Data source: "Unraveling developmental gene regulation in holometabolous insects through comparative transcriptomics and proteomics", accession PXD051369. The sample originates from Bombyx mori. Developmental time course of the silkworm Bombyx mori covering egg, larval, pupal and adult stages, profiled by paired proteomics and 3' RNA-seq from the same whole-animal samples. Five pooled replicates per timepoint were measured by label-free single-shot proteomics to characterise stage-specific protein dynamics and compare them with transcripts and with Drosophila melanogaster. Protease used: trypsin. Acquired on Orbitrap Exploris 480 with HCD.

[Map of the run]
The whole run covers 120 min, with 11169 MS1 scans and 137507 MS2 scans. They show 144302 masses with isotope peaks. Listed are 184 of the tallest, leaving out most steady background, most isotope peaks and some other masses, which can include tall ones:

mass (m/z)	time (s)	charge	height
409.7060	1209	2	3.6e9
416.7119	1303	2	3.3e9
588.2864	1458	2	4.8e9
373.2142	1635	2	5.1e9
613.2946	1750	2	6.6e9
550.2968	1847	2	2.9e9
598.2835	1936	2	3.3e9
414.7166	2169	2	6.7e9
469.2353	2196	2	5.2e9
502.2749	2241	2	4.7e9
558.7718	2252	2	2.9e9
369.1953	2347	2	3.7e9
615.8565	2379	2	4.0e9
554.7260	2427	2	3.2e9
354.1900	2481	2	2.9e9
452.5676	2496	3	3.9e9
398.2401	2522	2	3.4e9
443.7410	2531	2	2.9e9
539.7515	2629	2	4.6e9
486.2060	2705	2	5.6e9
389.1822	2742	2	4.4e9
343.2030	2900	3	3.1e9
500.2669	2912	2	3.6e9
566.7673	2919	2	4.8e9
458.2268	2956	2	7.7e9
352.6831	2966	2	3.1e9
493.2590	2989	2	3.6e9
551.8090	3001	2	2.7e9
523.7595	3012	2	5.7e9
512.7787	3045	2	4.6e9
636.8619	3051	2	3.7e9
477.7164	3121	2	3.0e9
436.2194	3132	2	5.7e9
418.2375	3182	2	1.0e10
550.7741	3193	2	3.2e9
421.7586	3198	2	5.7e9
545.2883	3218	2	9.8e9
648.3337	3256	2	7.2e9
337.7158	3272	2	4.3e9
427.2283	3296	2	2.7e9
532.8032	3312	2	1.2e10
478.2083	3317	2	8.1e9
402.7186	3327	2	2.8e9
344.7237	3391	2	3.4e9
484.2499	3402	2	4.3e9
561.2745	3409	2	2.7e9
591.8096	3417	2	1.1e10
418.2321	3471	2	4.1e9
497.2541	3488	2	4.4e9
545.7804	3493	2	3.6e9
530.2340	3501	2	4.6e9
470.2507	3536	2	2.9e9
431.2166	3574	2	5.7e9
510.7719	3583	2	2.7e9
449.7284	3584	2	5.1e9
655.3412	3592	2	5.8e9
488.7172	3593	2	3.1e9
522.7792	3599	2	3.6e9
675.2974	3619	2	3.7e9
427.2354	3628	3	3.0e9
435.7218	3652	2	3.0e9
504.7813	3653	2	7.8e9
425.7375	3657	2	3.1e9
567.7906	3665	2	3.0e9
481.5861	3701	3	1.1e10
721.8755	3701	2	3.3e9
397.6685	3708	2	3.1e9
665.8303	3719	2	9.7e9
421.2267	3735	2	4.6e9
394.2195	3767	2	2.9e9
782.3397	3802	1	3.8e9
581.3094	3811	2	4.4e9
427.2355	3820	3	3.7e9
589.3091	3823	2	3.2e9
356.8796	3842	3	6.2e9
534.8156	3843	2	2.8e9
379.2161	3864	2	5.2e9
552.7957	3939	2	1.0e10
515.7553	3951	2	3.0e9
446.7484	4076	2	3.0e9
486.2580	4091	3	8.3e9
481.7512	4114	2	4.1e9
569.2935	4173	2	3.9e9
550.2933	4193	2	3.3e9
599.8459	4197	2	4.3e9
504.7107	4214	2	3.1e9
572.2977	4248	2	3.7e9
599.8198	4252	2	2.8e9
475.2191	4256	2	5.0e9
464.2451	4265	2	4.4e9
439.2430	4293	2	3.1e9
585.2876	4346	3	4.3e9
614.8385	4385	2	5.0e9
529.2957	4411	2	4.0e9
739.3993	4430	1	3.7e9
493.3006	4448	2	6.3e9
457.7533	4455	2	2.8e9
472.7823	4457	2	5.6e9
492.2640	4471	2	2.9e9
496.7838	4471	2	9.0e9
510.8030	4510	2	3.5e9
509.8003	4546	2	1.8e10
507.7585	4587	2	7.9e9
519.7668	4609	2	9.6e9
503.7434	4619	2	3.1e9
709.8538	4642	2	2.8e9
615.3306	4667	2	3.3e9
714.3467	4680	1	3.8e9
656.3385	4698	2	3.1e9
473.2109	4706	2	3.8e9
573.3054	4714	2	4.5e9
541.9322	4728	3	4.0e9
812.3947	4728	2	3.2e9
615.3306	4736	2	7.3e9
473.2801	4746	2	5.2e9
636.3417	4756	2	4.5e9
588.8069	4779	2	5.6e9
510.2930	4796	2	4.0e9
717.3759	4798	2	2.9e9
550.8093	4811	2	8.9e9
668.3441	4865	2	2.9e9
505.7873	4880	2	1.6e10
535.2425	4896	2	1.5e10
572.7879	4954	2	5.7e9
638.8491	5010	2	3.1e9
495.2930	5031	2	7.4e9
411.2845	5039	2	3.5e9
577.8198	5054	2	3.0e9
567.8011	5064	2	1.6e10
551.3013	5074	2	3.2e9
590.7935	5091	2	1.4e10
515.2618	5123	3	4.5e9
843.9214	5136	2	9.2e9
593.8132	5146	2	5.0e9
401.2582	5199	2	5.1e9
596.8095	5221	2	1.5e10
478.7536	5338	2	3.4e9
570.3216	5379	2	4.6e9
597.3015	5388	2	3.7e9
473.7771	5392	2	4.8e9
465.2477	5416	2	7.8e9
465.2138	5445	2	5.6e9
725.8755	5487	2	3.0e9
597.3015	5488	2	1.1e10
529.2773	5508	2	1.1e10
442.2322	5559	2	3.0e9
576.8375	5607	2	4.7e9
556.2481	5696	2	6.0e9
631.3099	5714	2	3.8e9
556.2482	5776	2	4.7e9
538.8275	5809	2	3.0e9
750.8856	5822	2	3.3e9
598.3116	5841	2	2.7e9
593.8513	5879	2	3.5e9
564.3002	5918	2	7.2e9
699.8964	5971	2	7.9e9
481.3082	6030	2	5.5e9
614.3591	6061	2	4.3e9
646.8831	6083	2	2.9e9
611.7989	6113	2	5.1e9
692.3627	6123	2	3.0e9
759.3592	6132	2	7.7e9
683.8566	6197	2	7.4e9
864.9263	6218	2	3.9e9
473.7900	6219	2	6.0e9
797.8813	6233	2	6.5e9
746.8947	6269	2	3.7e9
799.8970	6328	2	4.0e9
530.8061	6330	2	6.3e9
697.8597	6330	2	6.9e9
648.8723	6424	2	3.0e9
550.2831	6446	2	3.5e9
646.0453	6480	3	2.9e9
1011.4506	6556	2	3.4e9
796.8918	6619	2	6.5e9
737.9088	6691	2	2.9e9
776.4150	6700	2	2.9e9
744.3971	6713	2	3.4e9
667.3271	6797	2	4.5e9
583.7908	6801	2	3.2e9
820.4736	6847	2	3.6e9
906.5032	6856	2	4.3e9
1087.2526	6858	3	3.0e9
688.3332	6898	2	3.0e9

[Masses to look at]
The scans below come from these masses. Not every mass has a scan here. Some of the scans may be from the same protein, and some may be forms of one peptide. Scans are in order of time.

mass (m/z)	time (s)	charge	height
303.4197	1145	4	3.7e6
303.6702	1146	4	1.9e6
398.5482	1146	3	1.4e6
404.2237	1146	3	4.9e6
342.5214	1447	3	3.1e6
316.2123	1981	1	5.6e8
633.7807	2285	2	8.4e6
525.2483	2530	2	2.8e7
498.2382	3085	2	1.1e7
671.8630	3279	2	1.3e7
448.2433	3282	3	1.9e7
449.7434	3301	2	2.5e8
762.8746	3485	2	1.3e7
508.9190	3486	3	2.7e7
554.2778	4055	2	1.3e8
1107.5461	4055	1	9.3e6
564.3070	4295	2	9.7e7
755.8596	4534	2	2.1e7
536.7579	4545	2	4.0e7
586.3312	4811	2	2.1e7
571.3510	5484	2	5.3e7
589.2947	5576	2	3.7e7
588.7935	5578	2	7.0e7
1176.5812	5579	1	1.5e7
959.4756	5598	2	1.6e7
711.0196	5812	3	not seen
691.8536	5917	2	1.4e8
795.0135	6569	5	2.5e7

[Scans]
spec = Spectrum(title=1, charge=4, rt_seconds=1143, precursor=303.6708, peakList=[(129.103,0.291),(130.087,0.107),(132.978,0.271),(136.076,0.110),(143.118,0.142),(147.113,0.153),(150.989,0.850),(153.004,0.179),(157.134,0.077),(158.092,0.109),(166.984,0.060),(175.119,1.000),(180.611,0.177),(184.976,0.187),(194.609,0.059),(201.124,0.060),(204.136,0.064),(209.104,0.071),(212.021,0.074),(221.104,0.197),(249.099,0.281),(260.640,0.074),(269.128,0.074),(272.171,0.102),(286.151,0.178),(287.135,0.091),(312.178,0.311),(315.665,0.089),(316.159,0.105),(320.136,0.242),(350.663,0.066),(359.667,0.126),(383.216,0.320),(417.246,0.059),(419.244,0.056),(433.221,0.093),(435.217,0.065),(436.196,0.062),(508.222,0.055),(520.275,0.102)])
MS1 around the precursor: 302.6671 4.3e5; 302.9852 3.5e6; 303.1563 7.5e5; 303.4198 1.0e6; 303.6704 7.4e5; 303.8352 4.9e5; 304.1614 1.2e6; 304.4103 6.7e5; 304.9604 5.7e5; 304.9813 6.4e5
Putative peptide: QHALLQHAHR via the M+1 peak
Confidence: 85%
Peak annotations: 175.119 y1, 312.178 y2, 383.216 y3, 520.275 y4, 260.640 y4^2+, 158.092 y1-NH3, 316.159 y5-NH3^2+, 249.099 b2-NH3, 320.136 b3-NH3, 433.221 b4-NH3

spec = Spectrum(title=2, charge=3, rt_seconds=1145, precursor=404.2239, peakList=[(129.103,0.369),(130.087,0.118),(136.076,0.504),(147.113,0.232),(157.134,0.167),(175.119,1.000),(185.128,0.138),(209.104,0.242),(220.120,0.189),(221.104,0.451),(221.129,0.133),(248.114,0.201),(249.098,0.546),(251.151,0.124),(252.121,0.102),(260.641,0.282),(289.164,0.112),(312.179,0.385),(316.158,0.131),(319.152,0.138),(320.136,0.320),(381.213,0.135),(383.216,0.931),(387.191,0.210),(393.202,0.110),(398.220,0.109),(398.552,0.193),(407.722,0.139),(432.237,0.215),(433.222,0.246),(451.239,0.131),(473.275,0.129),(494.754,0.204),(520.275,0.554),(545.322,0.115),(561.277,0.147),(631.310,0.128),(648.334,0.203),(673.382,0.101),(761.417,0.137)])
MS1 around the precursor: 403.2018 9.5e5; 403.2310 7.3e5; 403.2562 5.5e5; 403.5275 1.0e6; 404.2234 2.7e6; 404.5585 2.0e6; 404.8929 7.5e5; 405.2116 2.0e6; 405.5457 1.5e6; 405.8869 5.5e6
Putative peptide: QHALLQHAHR
Confidence: 99%
Peak annotations: 175.119 y1, 312.179 y2, 383.216 y3, 520.275 y4, 260.641 y4^2+, 648.334 y5, 761.417 y6, 381.213 y6^2+, 473.275 y8^2+, 631.310 y5-NH3, 316.158 y5-NH3^2+, 248.114 b2-H2O, 249.098 b2-NH3, 319.152 b3-H2O, 320.136 b3-NH3, 432.237 b4-H2O, 433.222 b4-NH3, 545.322 b5-H2O, 673.382 b6-H2O, 398.220 parent-H2O^3+, 398.552 parent-NH3^3+, 157.134 int. AL-CO, 185.128 int. AL, 209.104 int. HA

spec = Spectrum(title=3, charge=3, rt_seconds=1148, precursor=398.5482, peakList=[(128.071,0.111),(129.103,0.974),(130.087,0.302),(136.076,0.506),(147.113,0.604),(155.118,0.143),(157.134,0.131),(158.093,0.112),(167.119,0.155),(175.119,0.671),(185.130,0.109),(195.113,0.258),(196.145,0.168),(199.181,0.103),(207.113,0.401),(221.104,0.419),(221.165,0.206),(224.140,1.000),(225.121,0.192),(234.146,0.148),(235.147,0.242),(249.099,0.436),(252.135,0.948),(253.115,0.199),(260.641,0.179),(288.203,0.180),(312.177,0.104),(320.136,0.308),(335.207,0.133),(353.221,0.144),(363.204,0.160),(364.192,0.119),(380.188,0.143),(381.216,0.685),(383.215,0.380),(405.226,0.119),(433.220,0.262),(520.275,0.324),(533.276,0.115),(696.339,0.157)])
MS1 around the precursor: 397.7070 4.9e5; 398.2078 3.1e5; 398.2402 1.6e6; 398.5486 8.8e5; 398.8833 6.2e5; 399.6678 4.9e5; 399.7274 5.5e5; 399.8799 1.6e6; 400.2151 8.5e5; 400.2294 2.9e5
Relative to scan 2, the neutral mass is about 17.03 Da lighter. Shared peaks include that scan's y1, y2, y3, y4, y4^2+ and y6^2+.
Putative peptide: [-17.0265]-QHALLQHAHR
Confidence: 99%
Peak annotations: 175.119 y1, 312.177 y2, 383.215 y3, 520.275 y4, 260.641 y4^2+, 381.216 y6^2+, 249.099 b2, 320.136 b3, 433.220 b4, 158.093 y1-NH3, 221.104 a2, 405.226 a4

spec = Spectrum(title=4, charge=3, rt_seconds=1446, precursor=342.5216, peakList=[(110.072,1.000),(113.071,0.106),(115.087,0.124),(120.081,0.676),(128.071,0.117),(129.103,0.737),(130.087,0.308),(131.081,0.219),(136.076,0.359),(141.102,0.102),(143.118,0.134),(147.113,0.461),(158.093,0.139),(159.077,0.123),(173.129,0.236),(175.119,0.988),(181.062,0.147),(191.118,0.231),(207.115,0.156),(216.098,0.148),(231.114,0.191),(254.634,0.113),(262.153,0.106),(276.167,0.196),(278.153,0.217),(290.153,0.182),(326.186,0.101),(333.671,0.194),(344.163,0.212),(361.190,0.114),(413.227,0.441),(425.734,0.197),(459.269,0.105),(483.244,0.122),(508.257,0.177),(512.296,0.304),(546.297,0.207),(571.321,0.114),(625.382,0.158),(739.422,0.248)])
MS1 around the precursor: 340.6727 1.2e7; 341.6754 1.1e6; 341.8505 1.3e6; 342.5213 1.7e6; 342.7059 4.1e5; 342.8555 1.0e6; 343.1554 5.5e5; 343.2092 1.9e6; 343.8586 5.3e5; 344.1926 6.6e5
Putative peptide: ASQNLVHTR
Confidence: 99%
Peak annotations: 175.119 y1, 276.167 y2, 413.227 y3, 207.115 y3^2+, 512.296 y4, 625.382 y5, 739.422 y6, 159.077 b2, 158.093 y1-NH3, 425.734 y7-NH3^2+, 131.081 a2, 216.098 int. SQ, 110.072 H immonium

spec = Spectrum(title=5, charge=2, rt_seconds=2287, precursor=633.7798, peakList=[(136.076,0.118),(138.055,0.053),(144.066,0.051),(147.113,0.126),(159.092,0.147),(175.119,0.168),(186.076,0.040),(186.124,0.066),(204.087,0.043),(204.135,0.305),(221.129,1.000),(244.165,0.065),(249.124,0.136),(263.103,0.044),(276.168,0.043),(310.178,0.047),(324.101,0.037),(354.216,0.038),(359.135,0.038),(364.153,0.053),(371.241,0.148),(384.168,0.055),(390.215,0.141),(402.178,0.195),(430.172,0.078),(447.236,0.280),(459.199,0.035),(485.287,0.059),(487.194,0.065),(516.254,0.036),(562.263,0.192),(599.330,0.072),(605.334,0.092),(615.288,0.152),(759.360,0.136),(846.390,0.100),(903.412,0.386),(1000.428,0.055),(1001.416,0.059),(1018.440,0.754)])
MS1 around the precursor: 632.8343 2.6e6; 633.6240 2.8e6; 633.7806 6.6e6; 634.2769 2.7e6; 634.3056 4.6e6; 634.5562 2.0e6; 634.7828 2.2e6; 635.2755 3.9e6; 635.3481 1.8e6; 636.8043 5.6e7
Putative peptide: TFDGSC[+57.0215]NNPVR
Confidence: 99%
Peak annotations: 175.119 y1, 371.241 y3, 485.287 y4, 599.330 y5, 759.360 y6, 846.390 y7, 903.412 y8, 1018.440 y9, 249.124 b2, 364.153 b3, 354.216 y3-NH3, 1000.428 y9-H2O, 1001.416 y9-NH3, 221.129 a2, 263.103 int. FD

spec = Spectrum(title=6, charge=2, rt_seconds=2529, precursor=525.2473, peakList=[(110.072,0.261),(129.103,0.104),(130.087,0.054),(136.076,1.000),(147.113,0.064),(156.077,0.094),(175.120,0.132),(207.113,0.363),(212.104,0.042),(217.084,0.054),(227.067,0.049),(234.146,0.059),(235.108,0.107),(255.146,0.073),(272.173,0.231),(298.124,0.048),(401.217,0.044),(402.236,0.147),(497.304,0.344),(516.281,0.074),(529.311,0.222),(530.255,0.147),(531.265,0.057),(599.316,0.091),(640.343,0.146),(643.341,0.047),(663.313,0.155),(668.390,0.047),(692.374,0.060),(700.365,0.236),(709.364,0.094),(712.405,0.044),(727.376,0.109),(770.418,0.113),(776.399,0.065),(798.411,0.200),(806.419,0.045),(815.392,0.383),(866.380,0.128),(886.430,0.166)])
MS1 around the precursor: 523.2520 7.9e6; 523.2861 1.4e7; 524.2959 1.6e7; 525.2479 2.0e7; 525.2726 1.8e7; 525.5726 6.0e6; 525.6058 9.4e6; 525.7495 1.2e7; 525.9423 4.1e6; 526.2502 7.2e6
Putative peptide: YADGIEEPR
Confidence: 99%
Peak annotations: 175.120 y1, 272.173 y2, 401.217 y3, 530.255 y4, 643.341 y5, 700.365 y6, 815.392 y7, 886.430 y8, 235.108 b2, 255.146 y2-NH3, 207.113 a2, 136.076 Y immonium
Probably co-isolated: RPISADSAIM[+15.9949]NPASK, charge 3, m/z 525.27; its peaks: 147.113 y1, 234.146 y2, 402.236 y4, 516.281 y5, 640.343 b6, 663.313 y6, 727.376 b7, 776.399 y7, 798.411 b8

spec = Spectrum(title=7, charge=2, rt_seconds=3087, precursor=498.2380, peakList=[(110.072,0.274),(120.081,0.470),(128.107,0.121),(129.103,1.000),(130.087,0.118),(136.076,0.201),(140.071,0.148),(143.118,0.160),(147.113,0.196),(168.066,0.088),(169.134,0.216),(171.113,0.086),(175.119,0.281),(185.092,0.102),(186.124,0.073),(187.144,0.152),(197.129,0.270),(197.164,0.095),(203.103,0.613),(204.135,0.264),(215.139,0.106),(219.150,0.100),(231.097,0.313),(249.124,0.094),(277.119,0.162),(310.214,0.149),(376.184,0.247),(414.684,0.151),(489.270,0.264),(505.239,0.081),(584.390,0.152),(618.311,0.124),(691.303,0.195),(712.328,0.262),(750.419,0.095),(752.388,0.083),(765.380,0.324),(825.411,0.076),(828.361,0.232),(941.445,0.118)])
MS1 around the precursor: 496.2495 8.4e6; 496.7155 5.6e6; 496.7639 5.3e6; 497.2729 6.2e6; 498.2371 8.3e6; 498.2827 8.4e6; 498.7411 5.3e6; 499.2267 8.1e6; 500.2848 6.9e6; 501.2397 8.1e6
Putative peptide: TEFEIGDGK
Confidence: 99%
Peak annotations: 147.113 y1, 204.135 y2, 376.184 y4, 489.270 y5, 618.311 y6, 765.380 y7, 231.097 b2, 129.103 y1-H2O, 130.087 y1-NH3, 186.124 y2-H2O, 203.103 a2, 120.081 F immonium

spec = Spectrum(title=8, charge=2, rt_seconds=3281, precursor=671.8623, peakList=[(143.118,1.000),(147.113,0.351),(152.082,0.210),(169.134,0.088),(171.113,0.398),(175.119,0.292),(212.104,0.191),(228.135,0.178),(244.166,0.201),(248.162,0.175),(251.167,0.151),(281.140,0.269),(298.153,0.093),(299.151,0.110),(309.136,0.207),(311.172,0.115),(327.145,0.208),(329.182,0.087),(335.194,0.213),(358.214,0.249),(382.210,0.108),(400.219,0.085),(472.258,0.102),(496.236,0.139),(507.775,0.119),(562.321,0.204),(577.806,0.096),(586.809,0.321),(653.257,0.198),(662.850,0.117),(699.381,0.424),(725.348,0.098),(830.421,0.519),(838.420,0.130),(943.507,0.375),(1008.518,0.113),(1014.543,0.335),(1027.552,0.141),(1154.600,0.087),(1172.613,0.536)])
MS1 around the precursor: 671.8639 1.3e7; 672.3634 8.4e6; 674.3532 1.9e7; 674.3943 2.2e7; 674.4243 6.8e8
Putative peptide: AVGTALMHNISTK
Confidence: 99%
Peak annotations: 147.113 y1, 248.162 y2, 335.194 y3, 562.321 y5, 699.381 y6, 830.421 y7, 943.507 y8, 472.258 y8^2+, 1014.543 y9, 507.775 y9^2+, 1172.613 y11, 586.809 y11^2+, 171.113 b2, 228.135 b3, 329.182 b4, 400.219 b5, 1154.600 y11-H2O, 577.806 y11-H2O^2+, 311.172 b4-H2O, 382.210 b5-H2O, 143.118 a2, 496.236 int. LMHN

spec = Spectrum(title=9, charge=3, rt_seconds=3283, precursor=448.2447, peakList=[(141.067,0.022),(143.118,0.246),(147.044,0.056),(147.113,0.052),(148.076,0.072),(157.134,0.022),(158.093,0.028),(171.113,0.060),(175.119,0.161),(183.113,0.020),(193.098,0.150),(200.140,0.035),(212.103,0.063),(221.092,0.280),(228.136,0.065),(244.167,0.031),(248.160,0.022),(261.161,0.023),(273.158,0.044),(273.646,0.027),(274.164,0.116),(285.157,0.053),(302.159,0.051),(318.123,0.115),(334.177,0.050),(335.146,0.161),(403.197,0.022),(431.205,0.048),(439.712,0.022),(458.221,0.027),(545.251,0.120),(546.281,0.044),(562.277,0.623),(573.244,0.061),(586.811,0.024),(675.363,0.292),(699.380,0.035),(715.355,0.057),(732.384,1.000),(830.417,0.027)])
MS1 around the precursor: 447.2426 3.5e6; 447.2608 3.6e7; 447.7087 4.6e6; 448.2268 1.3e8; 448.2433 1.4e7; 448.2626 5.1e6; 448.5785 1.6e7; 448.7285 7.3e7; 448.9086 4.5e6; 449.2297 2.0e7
Same neutral mass as scan 8, in a different charge state and at about the same time. Shared peaks include that scan's b2, b3, y1, y2, y6, y7 and y11^2+.
Putative peptide: AVGTALMHNISTK
Confidence: 90%
Peak annotations: 147.113 y1, 248.160 y2, 699.380 y6, 830.417 y7, 586.811 y11^2+, 171.113 b2, 228.136 b3, 439.712 b9-NH3^2+, 143.118 a2, 200.140 a3

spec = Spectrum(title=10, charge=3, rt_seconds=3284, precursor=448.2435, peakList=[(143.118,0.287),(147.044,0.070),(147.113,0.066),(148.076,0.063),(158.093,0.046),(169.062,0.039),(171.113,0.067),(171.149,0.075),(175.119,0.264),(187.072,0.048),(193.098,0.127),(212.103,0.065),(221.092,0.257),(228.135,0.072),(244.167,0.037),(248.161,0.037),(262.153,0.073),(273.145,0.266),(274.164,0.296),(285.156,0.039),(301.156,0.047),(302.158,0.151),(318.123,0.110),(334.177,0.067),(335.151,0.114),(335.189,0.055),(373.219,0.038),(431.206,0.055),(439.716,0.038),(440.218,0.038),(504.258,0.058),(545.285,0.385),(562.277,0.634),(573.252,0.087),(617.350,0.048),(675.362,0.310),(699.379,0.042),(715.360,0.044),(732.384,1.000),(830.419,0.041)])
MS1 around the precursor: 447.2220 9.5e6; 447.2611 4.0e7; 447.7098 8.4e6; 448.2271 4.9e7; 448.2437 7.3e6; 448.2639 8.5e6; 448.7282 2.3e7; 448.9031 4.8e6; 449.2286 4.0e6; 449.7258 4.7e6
The same neutral mass as scan 8, in a different charge state and at about the same time. The peaks in common include that scan's b2, b3, y1, y2, y3, y6 and y7.
Putative peptide: AVGTALMHNISTK
Confidence: 99%
Peak annotations: 147.113 y1, 248.161 y2, 335.189 y3, 699.379 y6, 830.419 y7, 171.113 b2, 228.135 b3, 439.716 b9-NH3^2+, 143.118 a2, 440.218 b9-NH3^2+ M+1

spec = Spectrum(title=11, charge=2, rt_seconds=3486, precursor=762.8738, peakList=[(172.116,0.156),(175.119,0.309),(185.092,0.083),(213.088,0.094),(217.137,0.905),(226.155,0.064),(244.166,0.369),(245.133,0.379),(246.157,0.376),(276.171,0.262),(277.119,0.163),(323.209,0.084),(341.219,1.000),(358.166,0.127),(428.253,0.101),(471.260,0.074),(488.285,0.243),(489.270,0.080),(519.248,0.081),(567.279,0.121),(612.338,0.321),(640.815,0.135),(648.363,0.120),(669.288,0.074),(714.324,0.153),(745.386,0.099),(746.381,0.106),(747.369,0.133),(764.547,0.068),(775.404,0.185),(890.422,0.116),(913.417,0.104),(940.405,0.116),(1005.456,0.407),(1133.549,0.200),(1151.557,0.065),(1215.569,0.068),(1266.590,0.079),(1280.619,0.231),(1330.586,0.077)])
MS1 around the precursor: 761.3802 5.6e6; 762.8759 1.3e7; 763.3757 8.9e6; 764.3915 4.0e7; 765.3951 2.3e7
Putative peptide: MIFKDDYPSSPPK
Confidence: 99%
Peak annotations: 244.166 y2, 341.219 y3, 428.253 y4, 612.338 y6, 775.404 y7, 890.422 y8, 1005.456 y9, 1133.549 y10, 567.279 y10^2+, 1280.619 y11, 640.815 y11^2+, 245.133 b2, 913.417 b7, 226.155 y2-H2O, 323.209 y3-H2O, 217.137 a2, 185.092 int. PS, 276.171 int. FK

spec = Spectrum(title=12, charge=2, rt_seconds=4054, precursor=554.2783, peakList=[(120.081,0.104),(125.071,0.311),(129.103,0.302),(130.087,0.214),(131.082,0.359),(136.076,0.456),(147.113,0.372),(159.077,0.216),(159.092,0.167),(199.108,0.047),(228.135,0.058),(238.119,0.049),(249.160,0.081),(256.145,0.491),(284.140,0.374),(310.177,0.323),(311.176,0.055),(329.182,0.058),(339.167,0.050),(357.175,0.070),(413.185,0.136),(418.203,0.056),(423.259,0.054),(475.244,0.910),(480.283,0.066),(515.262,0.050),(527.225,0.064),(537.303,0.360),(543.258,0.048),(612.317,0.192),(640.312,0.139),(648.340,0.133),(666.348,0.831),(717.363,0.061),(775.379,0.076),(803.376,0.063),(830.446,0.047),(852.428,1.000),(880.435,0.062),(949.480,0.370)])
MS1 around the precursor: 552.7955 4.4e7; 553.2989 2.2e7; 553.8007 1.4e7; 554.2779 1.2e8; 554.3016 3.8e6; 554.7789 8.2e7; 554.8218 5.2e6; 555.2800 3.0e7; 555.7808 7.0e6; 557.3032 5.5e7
Putative peptide: GTPWEGGLYK
Confidence: 99%
Peak annotations: 147.113 y1, 310.177 y2, 423.259 y3, 480.283 y4, 537.303 y5, 666.348 y6, 852.428 y7, 949.480 y8, 475.244 y8^2+, 159.077 b2, 129.103 y1-H2O, 130.087 y1-NH3, 648.340 y6-H2O, 418.203 y7-NH3^2+, 238.119 b3-H2O, 131.082 a2, 228.135 a3, 199.108 int. TP, 256.145 int. PW-CO, 284.140 int. PW, 357.175 int. EGGL, 413.185 int. PWE, 527.225 int. PWEGG, 640.312 int. PWEGGL, 136.076 Y immonium, 159.092 W immonium

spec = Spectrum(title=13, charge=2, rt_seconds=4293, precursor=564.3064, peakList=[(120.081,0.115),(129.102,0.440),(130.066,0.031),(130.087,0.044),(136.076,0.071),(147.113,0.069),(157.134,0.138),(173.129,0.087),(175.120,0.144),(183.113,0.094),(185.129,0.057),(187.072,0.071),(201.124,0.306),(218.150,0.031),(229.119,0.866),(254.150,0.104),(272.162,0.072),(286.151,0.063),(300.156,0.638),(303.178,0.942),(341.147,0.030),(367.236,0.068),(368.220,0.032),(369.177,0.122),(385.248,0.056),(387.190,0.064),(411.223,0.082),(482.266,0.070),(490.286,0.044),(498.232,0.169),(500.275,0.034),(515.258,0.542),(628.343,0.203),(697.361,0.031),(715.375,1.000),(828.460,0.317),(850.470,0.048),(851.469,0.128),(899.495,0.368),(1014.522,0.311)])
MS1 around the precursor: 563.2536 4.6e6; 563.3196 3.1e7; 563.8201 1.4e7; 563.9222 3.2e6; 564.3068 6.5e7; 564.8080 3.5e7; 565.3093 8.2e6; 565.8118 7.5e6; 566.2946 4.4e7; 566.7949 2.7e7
Putative peptide: IDALSLPDQR
Confidence: 99%
Peak annotations: 175.120 y1, 303.178 y2, 515.258 y4, 628.343 y5, 715.375 y6, 828.460 y7, 899.495 y8, 1014.522 y9, 229.119 b2, 300.156 b3, 500.275 b5, 286.151 y2-NH3, 498.232 y4-NH3, 697.361 y6-H2O, 482.266 b5-H2O, 201.124 a2, 272.162 a3, 157.134 int. AL-CO, 185.129 int. AL, 187.072 int. DA, 341.147 int. PDQ, 385.248 int. ALSL, 387.190 int. DALS

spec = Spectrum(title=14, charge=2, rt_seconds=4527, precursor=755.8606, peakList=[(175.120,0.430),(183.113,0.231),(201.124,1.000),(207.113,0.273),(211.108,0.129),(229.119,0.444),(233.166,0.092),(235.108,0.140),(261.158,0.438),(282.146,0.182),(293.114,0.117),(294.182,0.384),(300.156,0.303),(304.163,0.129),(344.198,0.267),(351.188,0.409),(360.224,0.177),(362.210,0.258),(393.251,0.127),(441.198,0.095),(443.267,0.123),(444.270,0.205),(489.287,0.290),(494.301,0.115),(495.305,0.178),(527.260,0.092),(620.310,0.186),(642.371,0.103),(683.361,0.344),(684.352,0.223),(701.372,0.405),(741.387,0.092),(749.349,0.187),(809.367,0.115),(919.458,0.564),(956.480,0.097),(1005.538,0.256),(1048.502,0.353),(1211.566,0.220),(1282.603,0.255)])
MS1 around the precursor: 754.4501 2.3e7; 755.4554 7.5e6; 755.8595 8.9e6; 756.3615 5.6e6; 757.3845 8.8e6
Putative peptide: EVAYEGLEMEVNK
Confidence: 75%
Peak annotations: 261.158 y2, 360.224 y3, 620.310 y5, 749.349 y6, 919.458 y8, 1048.502 y9, 1211.566 y10, 1282.603 y11, 229.119 b2, 300.156 b3, 211.108 b2-H2O, 282.146 b3-H2O, 201.124 a2, 207.113 int. AY-CO, 235.108 int. AY, 293.114 int. YE

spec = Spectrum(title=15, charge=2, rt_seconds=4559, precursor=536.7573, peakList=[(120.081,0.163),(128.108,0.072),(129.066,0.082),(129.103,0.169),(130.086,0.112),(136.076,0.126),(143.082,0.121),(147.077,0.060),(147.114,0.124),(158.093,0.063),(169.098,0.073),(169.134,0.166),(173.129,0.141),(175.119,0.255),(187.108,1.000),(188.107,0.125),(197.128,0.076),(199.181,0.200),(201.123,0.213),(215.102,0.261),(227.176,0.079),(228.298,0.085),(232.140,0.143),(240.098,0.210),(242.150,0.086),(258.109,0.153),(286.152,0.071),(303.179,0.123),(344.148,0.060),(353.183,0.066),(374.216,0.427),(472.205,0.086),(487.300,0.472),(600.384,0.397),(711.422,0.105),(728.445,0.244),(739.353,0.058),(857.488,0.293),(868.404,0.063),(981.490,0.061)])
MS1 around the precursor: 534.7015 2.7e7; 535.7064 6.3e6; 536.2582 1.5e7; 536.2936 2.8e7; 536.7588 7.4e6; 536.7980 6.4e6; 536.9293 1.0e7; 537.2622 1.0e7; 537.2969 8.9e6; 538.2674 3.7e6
Putative peptide: unidentified
Seems to contain ions of: DVEQLIAAGR, charge 2, m/z 536.29; its peaks: 175.119 y1, 215.102 b2, 232.140 y2, 303.179 y3, 344.148 b3, 374.216 y4, 472.205 b4, 487.300 y5, 600.384 y6, 728.445 y7, 857.488 y8

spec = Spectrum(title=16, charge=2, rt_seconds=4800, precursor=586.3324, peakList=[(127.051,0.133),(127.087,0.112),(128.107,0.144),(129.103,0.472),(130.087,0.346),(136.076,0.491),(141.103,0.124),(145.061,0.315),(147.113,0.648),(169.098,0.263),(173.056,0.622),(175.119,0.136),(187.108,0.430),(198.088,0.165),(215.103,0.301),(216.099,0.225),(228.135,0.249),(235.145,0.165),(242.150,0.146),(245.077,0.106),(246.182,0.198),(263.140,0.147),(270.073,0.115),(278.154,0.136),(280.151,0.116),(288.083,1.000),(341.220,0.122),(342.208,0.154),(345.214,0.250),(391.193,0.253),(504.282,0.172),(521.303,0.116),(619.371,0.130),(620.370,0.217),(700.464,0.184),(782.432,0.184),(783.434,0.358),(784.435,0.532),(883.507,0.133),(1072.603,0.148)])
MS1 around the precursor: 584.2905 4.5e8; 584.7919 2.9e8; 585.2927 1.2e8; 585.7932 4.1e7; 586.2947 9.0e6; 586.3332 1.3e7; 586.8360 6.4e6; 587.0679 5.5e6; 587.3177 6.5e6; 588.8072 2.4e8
Putative peptide: VDEQIDLIVK
Confidence: 99%
Peak annotations: 147.113 y1, 246.182 y2, 700.464 y6, 1072.603 y9, 215.103 b2, 129.103 y1-H2O, 130.087 y1-NH3, 187.108 a2

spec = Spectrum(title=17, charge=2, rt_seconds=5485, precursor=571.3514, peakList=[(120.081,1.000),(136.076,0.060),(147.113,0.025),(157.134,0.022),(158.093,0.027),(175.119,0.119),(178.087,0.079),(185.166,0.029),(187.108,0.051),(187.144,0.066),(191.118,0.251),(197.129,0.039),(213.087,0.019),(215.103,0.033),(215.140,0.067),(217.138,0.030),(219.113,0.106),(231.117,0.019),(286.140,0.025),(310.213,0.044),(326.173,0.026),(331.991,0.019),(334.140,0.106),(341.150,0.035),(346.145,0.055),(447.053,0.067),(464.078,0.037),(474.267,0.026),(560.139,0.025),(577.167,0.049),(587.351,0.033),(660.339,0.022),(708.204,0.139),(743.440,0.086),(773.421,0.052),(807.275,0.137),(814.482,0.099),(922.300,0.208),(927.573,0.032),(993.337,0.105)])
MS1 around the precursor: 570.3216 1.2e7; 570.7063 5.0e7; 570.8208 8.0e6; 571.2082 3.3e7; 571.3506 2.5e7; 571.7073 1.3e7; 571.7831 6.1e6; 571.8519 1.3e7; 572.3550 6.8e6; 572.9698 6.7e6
Putative peptide: LTIAGVLNNVK
Confidence: 90%
Peak annotations: 147.113 y1, 474.267 y4, 587.351 y5, 743.440 y7, 814.482 y8, 927.573 y9, 215.140 b2, 197.129 b2-H2O, 310.213 b3-H2O, 187.144 a2

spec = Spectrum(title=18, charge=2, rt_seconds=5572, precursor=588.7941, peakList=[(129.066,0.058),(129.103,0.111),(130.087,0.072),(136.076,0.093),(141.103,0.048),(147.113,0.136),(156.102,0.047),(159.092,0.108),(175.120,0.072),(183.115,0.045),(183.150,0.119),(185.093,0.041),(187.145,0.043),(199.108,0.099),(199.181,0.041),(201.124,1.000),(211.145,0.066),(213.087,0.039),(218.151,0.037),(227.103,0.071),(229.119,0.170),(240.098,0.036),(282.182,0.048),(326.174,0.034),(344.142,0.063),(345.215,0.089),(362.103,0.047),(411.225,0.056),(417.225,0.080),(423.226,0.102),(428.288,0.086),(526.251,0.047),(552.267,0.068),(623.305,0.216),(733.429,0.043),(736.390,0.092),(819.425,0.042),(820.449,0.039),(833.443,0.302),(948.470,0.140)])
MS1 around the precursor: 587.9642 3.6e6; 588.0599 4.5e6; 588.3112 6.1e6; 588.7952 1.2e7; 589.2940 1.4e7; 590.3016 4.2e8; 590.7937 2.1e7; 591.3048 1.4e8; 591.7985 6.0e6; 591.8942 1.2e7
Putative peptide: DIDPIAEFEK
Confidence: 99%
Peak annotations: 147.113 y1, 423.226 y3, 552.267 y4, 623.305 y5, 736.390 y6, 833.443 y7, 417.225 y7^2+, 948.470 y8, 229.119 b2, 344.142 b3, 129.103 y1-H2O, 130.087 y1-NH3, 201.124 a2, 183.150 int. PI-CO, 185.093 int. DP-CO, 211.145 int. PI, 213.087 int. DP, 282.182 int. PIA, 326.174 int. IDP, 411.225 int. PIAE

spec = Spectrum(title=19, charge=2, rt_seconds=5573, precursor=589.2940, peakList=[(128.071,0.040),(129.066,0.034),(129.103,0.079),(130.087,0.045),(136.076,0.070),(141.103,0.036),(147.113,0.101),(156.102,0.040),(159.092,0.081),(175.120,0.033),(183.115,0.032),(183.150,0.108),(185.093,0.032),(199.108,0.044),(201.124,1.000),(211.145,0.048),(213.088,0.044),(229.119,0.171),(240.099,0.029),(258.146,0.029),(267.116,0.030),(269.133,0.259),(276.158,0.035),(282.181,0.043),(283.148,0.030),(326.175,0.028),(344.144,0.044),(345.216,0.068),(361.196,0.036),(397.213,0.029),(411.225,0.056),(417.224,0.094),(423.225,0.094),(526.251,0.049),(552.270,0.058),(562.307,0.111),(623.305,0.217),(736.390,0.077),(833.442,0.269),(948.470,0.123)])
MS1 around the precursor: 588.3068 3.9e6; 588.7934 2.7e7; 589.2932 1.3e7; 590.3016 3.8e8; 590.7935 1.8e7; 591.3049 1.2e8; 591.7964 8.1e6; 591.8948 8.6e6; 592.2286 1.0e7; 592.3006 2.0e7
Putative peptide: DIDPIAEFEK via the M+1 peak
Confidence: 99%
Peak annotations: 147.113 y1, 276.158 y2, 423.225 y3, 552.270 y4, 623.305 y5, 736.390 y6, 833.442 y7, 417.224 y7^2+, 948.470 y8, 229.119 b2, 344.144 b3, 129.103 y1-H2O, 130.087 y1-NH3, 258.146 y2-H2O, 201.124 a2, 183.150 int. PI-CO, 185.093 int. DP-CO, 211.145 int. PI, 213.088 int. DP, 282.181 int. PIA, 411.225 int. PIAE

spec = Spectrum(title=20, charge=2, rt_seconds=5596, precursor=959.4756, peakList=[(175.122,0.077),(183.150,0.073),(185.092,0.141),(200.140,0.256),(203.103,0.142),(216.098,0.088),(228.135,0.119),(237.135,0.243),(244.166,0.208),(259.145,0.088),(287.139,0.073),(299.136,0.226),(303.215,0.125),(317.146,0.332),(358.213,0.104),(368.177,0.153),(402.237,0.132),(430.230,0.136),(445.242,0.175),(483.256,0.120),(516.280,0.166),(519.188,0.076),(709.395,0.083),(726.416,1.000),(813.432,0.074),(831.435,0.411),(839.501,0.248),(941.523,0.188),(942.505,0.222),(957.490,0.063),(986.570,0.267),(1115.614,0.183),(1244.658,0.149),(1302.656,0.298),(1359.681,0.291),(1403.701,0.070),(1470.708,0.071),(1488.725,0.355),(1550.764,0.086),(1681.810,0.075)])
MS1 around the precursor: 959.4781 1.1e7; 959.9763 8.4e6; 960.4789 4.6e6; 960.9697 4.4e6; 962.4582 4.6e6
Putative peptide: TTNIEDEEFLPLASNPK
Confidence: 99%
Peak annotations: 244.166 y2, 358.213 y3, 445.242 y4, 516.280 y5, 726.416 y7, 839.501 y8, 986.570 y9, 1115.614 y10, 1244.658 y11, 1359.681 y12, 1488.725 y13, 203.103 b2, 317.146 b3, 430.230 b4, 709.395 y7-NH3, 1470.708 y13-H2O, 185.092 b2-H2O, 299.136 b3-H2O, 402.237 a4, 200.140 int. NI-CO, 216.098 int. TN, 228.135 int. NI, 483.256 int. PLASN

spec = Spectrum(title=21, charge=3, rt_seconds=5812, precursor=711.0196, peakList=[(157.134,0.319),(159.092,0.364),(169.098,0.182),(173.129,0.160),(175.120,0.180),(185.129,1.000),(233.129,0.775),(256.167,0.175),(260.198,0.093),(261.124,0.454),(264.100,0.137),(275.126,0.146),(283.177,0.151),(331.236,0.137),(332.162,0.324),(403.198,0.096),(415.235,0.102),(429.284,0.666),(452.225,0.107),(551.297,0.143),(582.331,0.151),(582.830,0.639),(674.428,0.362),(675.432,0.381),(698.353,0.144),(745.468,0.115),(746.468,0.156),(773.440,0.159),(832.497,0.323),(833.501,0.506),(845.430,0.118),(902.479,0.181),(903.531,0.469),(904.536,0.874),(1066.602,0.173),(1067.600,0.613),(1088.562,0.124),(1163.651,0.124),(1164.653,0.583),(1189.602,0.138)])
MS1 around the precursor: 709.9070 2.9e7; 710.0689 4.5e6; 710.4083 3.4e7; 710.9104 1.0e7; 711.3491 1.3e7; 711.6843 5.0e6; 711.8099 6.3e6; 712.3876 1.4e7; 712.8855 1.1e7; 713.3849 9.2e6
Putative peptide: NPDGSLNLMTWEC[+57.0215]AIPGKK
Confidence: 90%
Peak annotations: 429.284 y4, 773.440 y7, 902.479 y8, 1088.562 y9, 1189.602 y10, 159.092 W immonium

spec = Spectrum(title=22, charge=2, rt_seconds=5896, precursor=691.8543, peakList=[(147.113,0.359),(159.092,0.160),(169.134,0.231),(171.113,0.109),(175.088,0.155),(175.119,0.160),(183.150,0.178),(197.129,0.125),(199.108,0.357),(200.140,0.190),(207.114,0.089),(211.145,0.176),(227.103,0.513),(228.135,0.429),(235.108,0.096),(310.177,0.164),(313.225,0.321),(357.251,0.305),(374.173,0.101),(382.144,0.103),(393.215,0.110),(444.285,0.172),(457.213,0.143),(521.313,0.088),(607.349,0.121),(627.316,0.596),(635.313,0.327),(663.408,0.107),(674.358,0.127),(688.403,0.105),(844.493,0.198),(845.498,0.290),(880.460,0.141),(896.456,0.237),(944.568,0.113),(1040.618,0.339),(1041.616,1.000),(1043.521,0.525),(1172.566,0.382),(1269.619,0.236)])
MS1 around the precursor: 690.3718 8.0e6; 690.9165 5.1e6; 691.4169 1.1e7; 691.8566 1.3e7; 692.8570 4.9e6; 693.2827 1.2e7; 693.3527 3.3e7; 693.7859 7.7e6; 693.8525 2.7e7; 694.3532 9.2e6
Putative peptide: no confident match

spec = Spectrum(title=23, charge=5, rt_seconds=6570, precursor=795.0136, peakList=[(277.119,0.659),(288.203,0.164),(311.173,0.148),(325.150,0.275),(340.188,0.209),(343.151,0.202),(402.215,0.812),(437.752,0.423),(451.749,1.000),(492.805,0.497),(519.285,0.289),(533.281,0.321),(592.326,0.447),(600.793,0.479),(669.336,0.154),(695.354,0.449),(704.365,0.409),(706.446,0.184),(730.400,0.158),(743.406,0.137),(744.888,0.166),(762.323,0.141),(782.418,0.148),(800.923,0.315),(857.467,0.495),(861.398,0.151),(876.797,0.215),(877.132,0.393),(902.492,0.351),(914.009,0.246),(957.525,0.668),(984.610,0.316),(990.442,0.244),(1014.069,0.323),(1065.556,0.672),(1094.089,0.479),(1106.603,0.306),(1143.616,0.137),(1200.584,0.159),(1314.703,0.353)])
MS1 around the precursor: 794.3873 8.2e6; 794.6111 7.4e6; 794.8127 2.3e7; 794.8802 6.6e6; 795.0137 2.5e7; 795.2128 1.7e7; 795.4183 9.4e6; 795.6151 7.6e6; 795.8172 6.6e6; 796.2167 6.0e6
Putative peptide: FEPPLFHPNVYPSGTVC[+57.0215]LSLLDEEKDWRPAITIK via the M+2 peak
Confidence: 85%
Peak annotations: 984.610 y8, 492.805 y8^2+, 743.406 y12^2+, 800.923 y13^2+, 857.467 y14^2+, 914.009 y15^2+, 957.525 y16^2+, 1014.069 y17^2+, 1094.089 y18^2+, 1143.616 y19^2+, 1314.703 y23^2+, 876.797 y23^3+, 277.119 b2, 311.173 int. PNV, 592.326 int. PPLFH, 877.132 y23^3+ M+1

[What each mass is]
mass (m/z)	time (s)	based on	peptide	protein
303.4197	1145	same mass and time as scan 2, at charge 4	QHALLQHAHR	PPPDE domain-containing protein (A0A8R2DKC7)
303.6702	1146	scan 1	QHALLQHAHR via the M+1 peak	PPPDE domain-containing protein (A0A8R2DKC7)
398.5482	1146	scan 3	[-17.0265]-QHALLQHAHR	PPPDE domain-containing protein (A0A8R2DKC7)
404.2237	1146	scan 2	QHALLQHAHR	PPPDE domain-containing protein (A0A8R2DKC7)
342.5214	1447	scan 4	ASQNLVHTR	Peroxidase-like (A0A8R1WMK0)
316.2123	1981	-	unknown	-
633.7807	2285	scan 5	TFDGSC[+57.0215]NNPVR	Peroxidase-like (A0A8R1WMK0)
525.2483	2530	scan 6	YADGIEEPR	Peroxidase-like (A0A8R1WMK0)
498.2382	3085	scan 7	TEFEIGDGK	Major facilitator superfamily (MFS) profile domain-containing protein (A0A8R2AR35)
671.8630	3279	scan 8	AVGTALMHNISTK	PPPDE domain-containing protein (A0A8R2DKC7)
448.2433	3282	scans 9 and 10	AVGTALMHNISTK	PPPDE domain-containing protein (A0A8R2DKC7)
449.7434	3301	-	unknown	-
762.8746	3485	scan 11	MIFKDDYPSSPPK	Ubiquitin-conjugating enzyme E2 isoform 1 (Q1HQ12)
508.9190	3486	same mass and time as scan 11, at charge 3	MIFKDDYPSSPPK	Ubiquitin-conjugating enzyme E2 isoform 1 (Q1HQ12)
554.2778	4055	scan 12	GTPWEGGLYK	Ubiquitin-conjugating enzyme E2 isoform 1 (Q1HQ12)
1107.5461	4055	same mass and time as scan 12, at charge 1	GTPWEGGLYK	Ubiquitin-conjugating enzyme E2 isoform 1 (Q1HQ12)
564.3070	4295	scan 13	IDALSLPDQR	PPPDE domain-containing protein (A0A8R2DKC7)
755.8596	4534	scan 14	EVAYEGLEMEVNK (uncertain)	-
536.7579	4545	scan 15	unknown	-
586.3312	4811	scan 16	VDEQIDLIVK	PPPDE domain-containing protein (A0A8R2DKC7)
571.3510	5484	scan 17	LTIAGVLNNVK	Major facilitator superfamily (MFS) profile domain-containing protein (A0A8R2AR35)
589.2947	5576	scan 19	DIDPIAEFEK via the M+1 peak	PPPDE domain-containing protein (A0A8R2DKC7)
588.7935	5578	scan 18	DIDPIAEFEK	PPPDE domain-containing protein (A0A8R2DKC7)
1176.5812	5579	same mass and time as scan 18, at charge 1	DIDPIAEFEK	PPPDE domain-containing protein (A0A8R2DKC7)
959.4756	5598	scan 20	TTNIEDEEFLPLASNPK	Peroxidase-like (A0A8R1WMK0)
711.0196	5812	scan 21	NPDGSLNLMTWEC[+57.0215]AIPGKK	Ubiquitin-conjugating enzyme E2 isoform 1 (Q1HQ12)
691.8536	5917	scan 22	unknown	-
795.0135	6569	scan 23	FEPPLFHPNVYPSGTVC[+57.0215]LSLLDEEKDWRPAITIK via the M+2 peak	Ubiquitin-conjugating enzyme E2 isoform 1 (Q1HQ12)

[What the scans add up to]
- Scans 1, 2, 3, 8, 9, 10, 13, 16, 18 and 19: 5 peptides of PPPDE domain-containing protein (A0A8R2DKC7). These scans cover residues 295-304, 384-403, 458-470 and 554-563 of its 566 residues.
- Scans 4, 5, 6 and 20: 4 peptides of Peroxidase-like (A0A8R1WMK0). These scans cover residues 166-174, 222-232, 250-258 and 410-426 of its 799 residues.
- Scans 7 and 17: 2 peptides of Major facilitator superfamily (MFS) profile domain-containing protein (A0A8R2AR35). These scans cover residues 65-84 of its 501 residues.
- Scans 11, 12, 21 and 23: 4 peptides of Ubiquitin-conjugating enzyme E2 isoform 1 (732943, Q1HQ12). These scans cover residues 31-59, 62-74 and 77-110 of its 159 residues.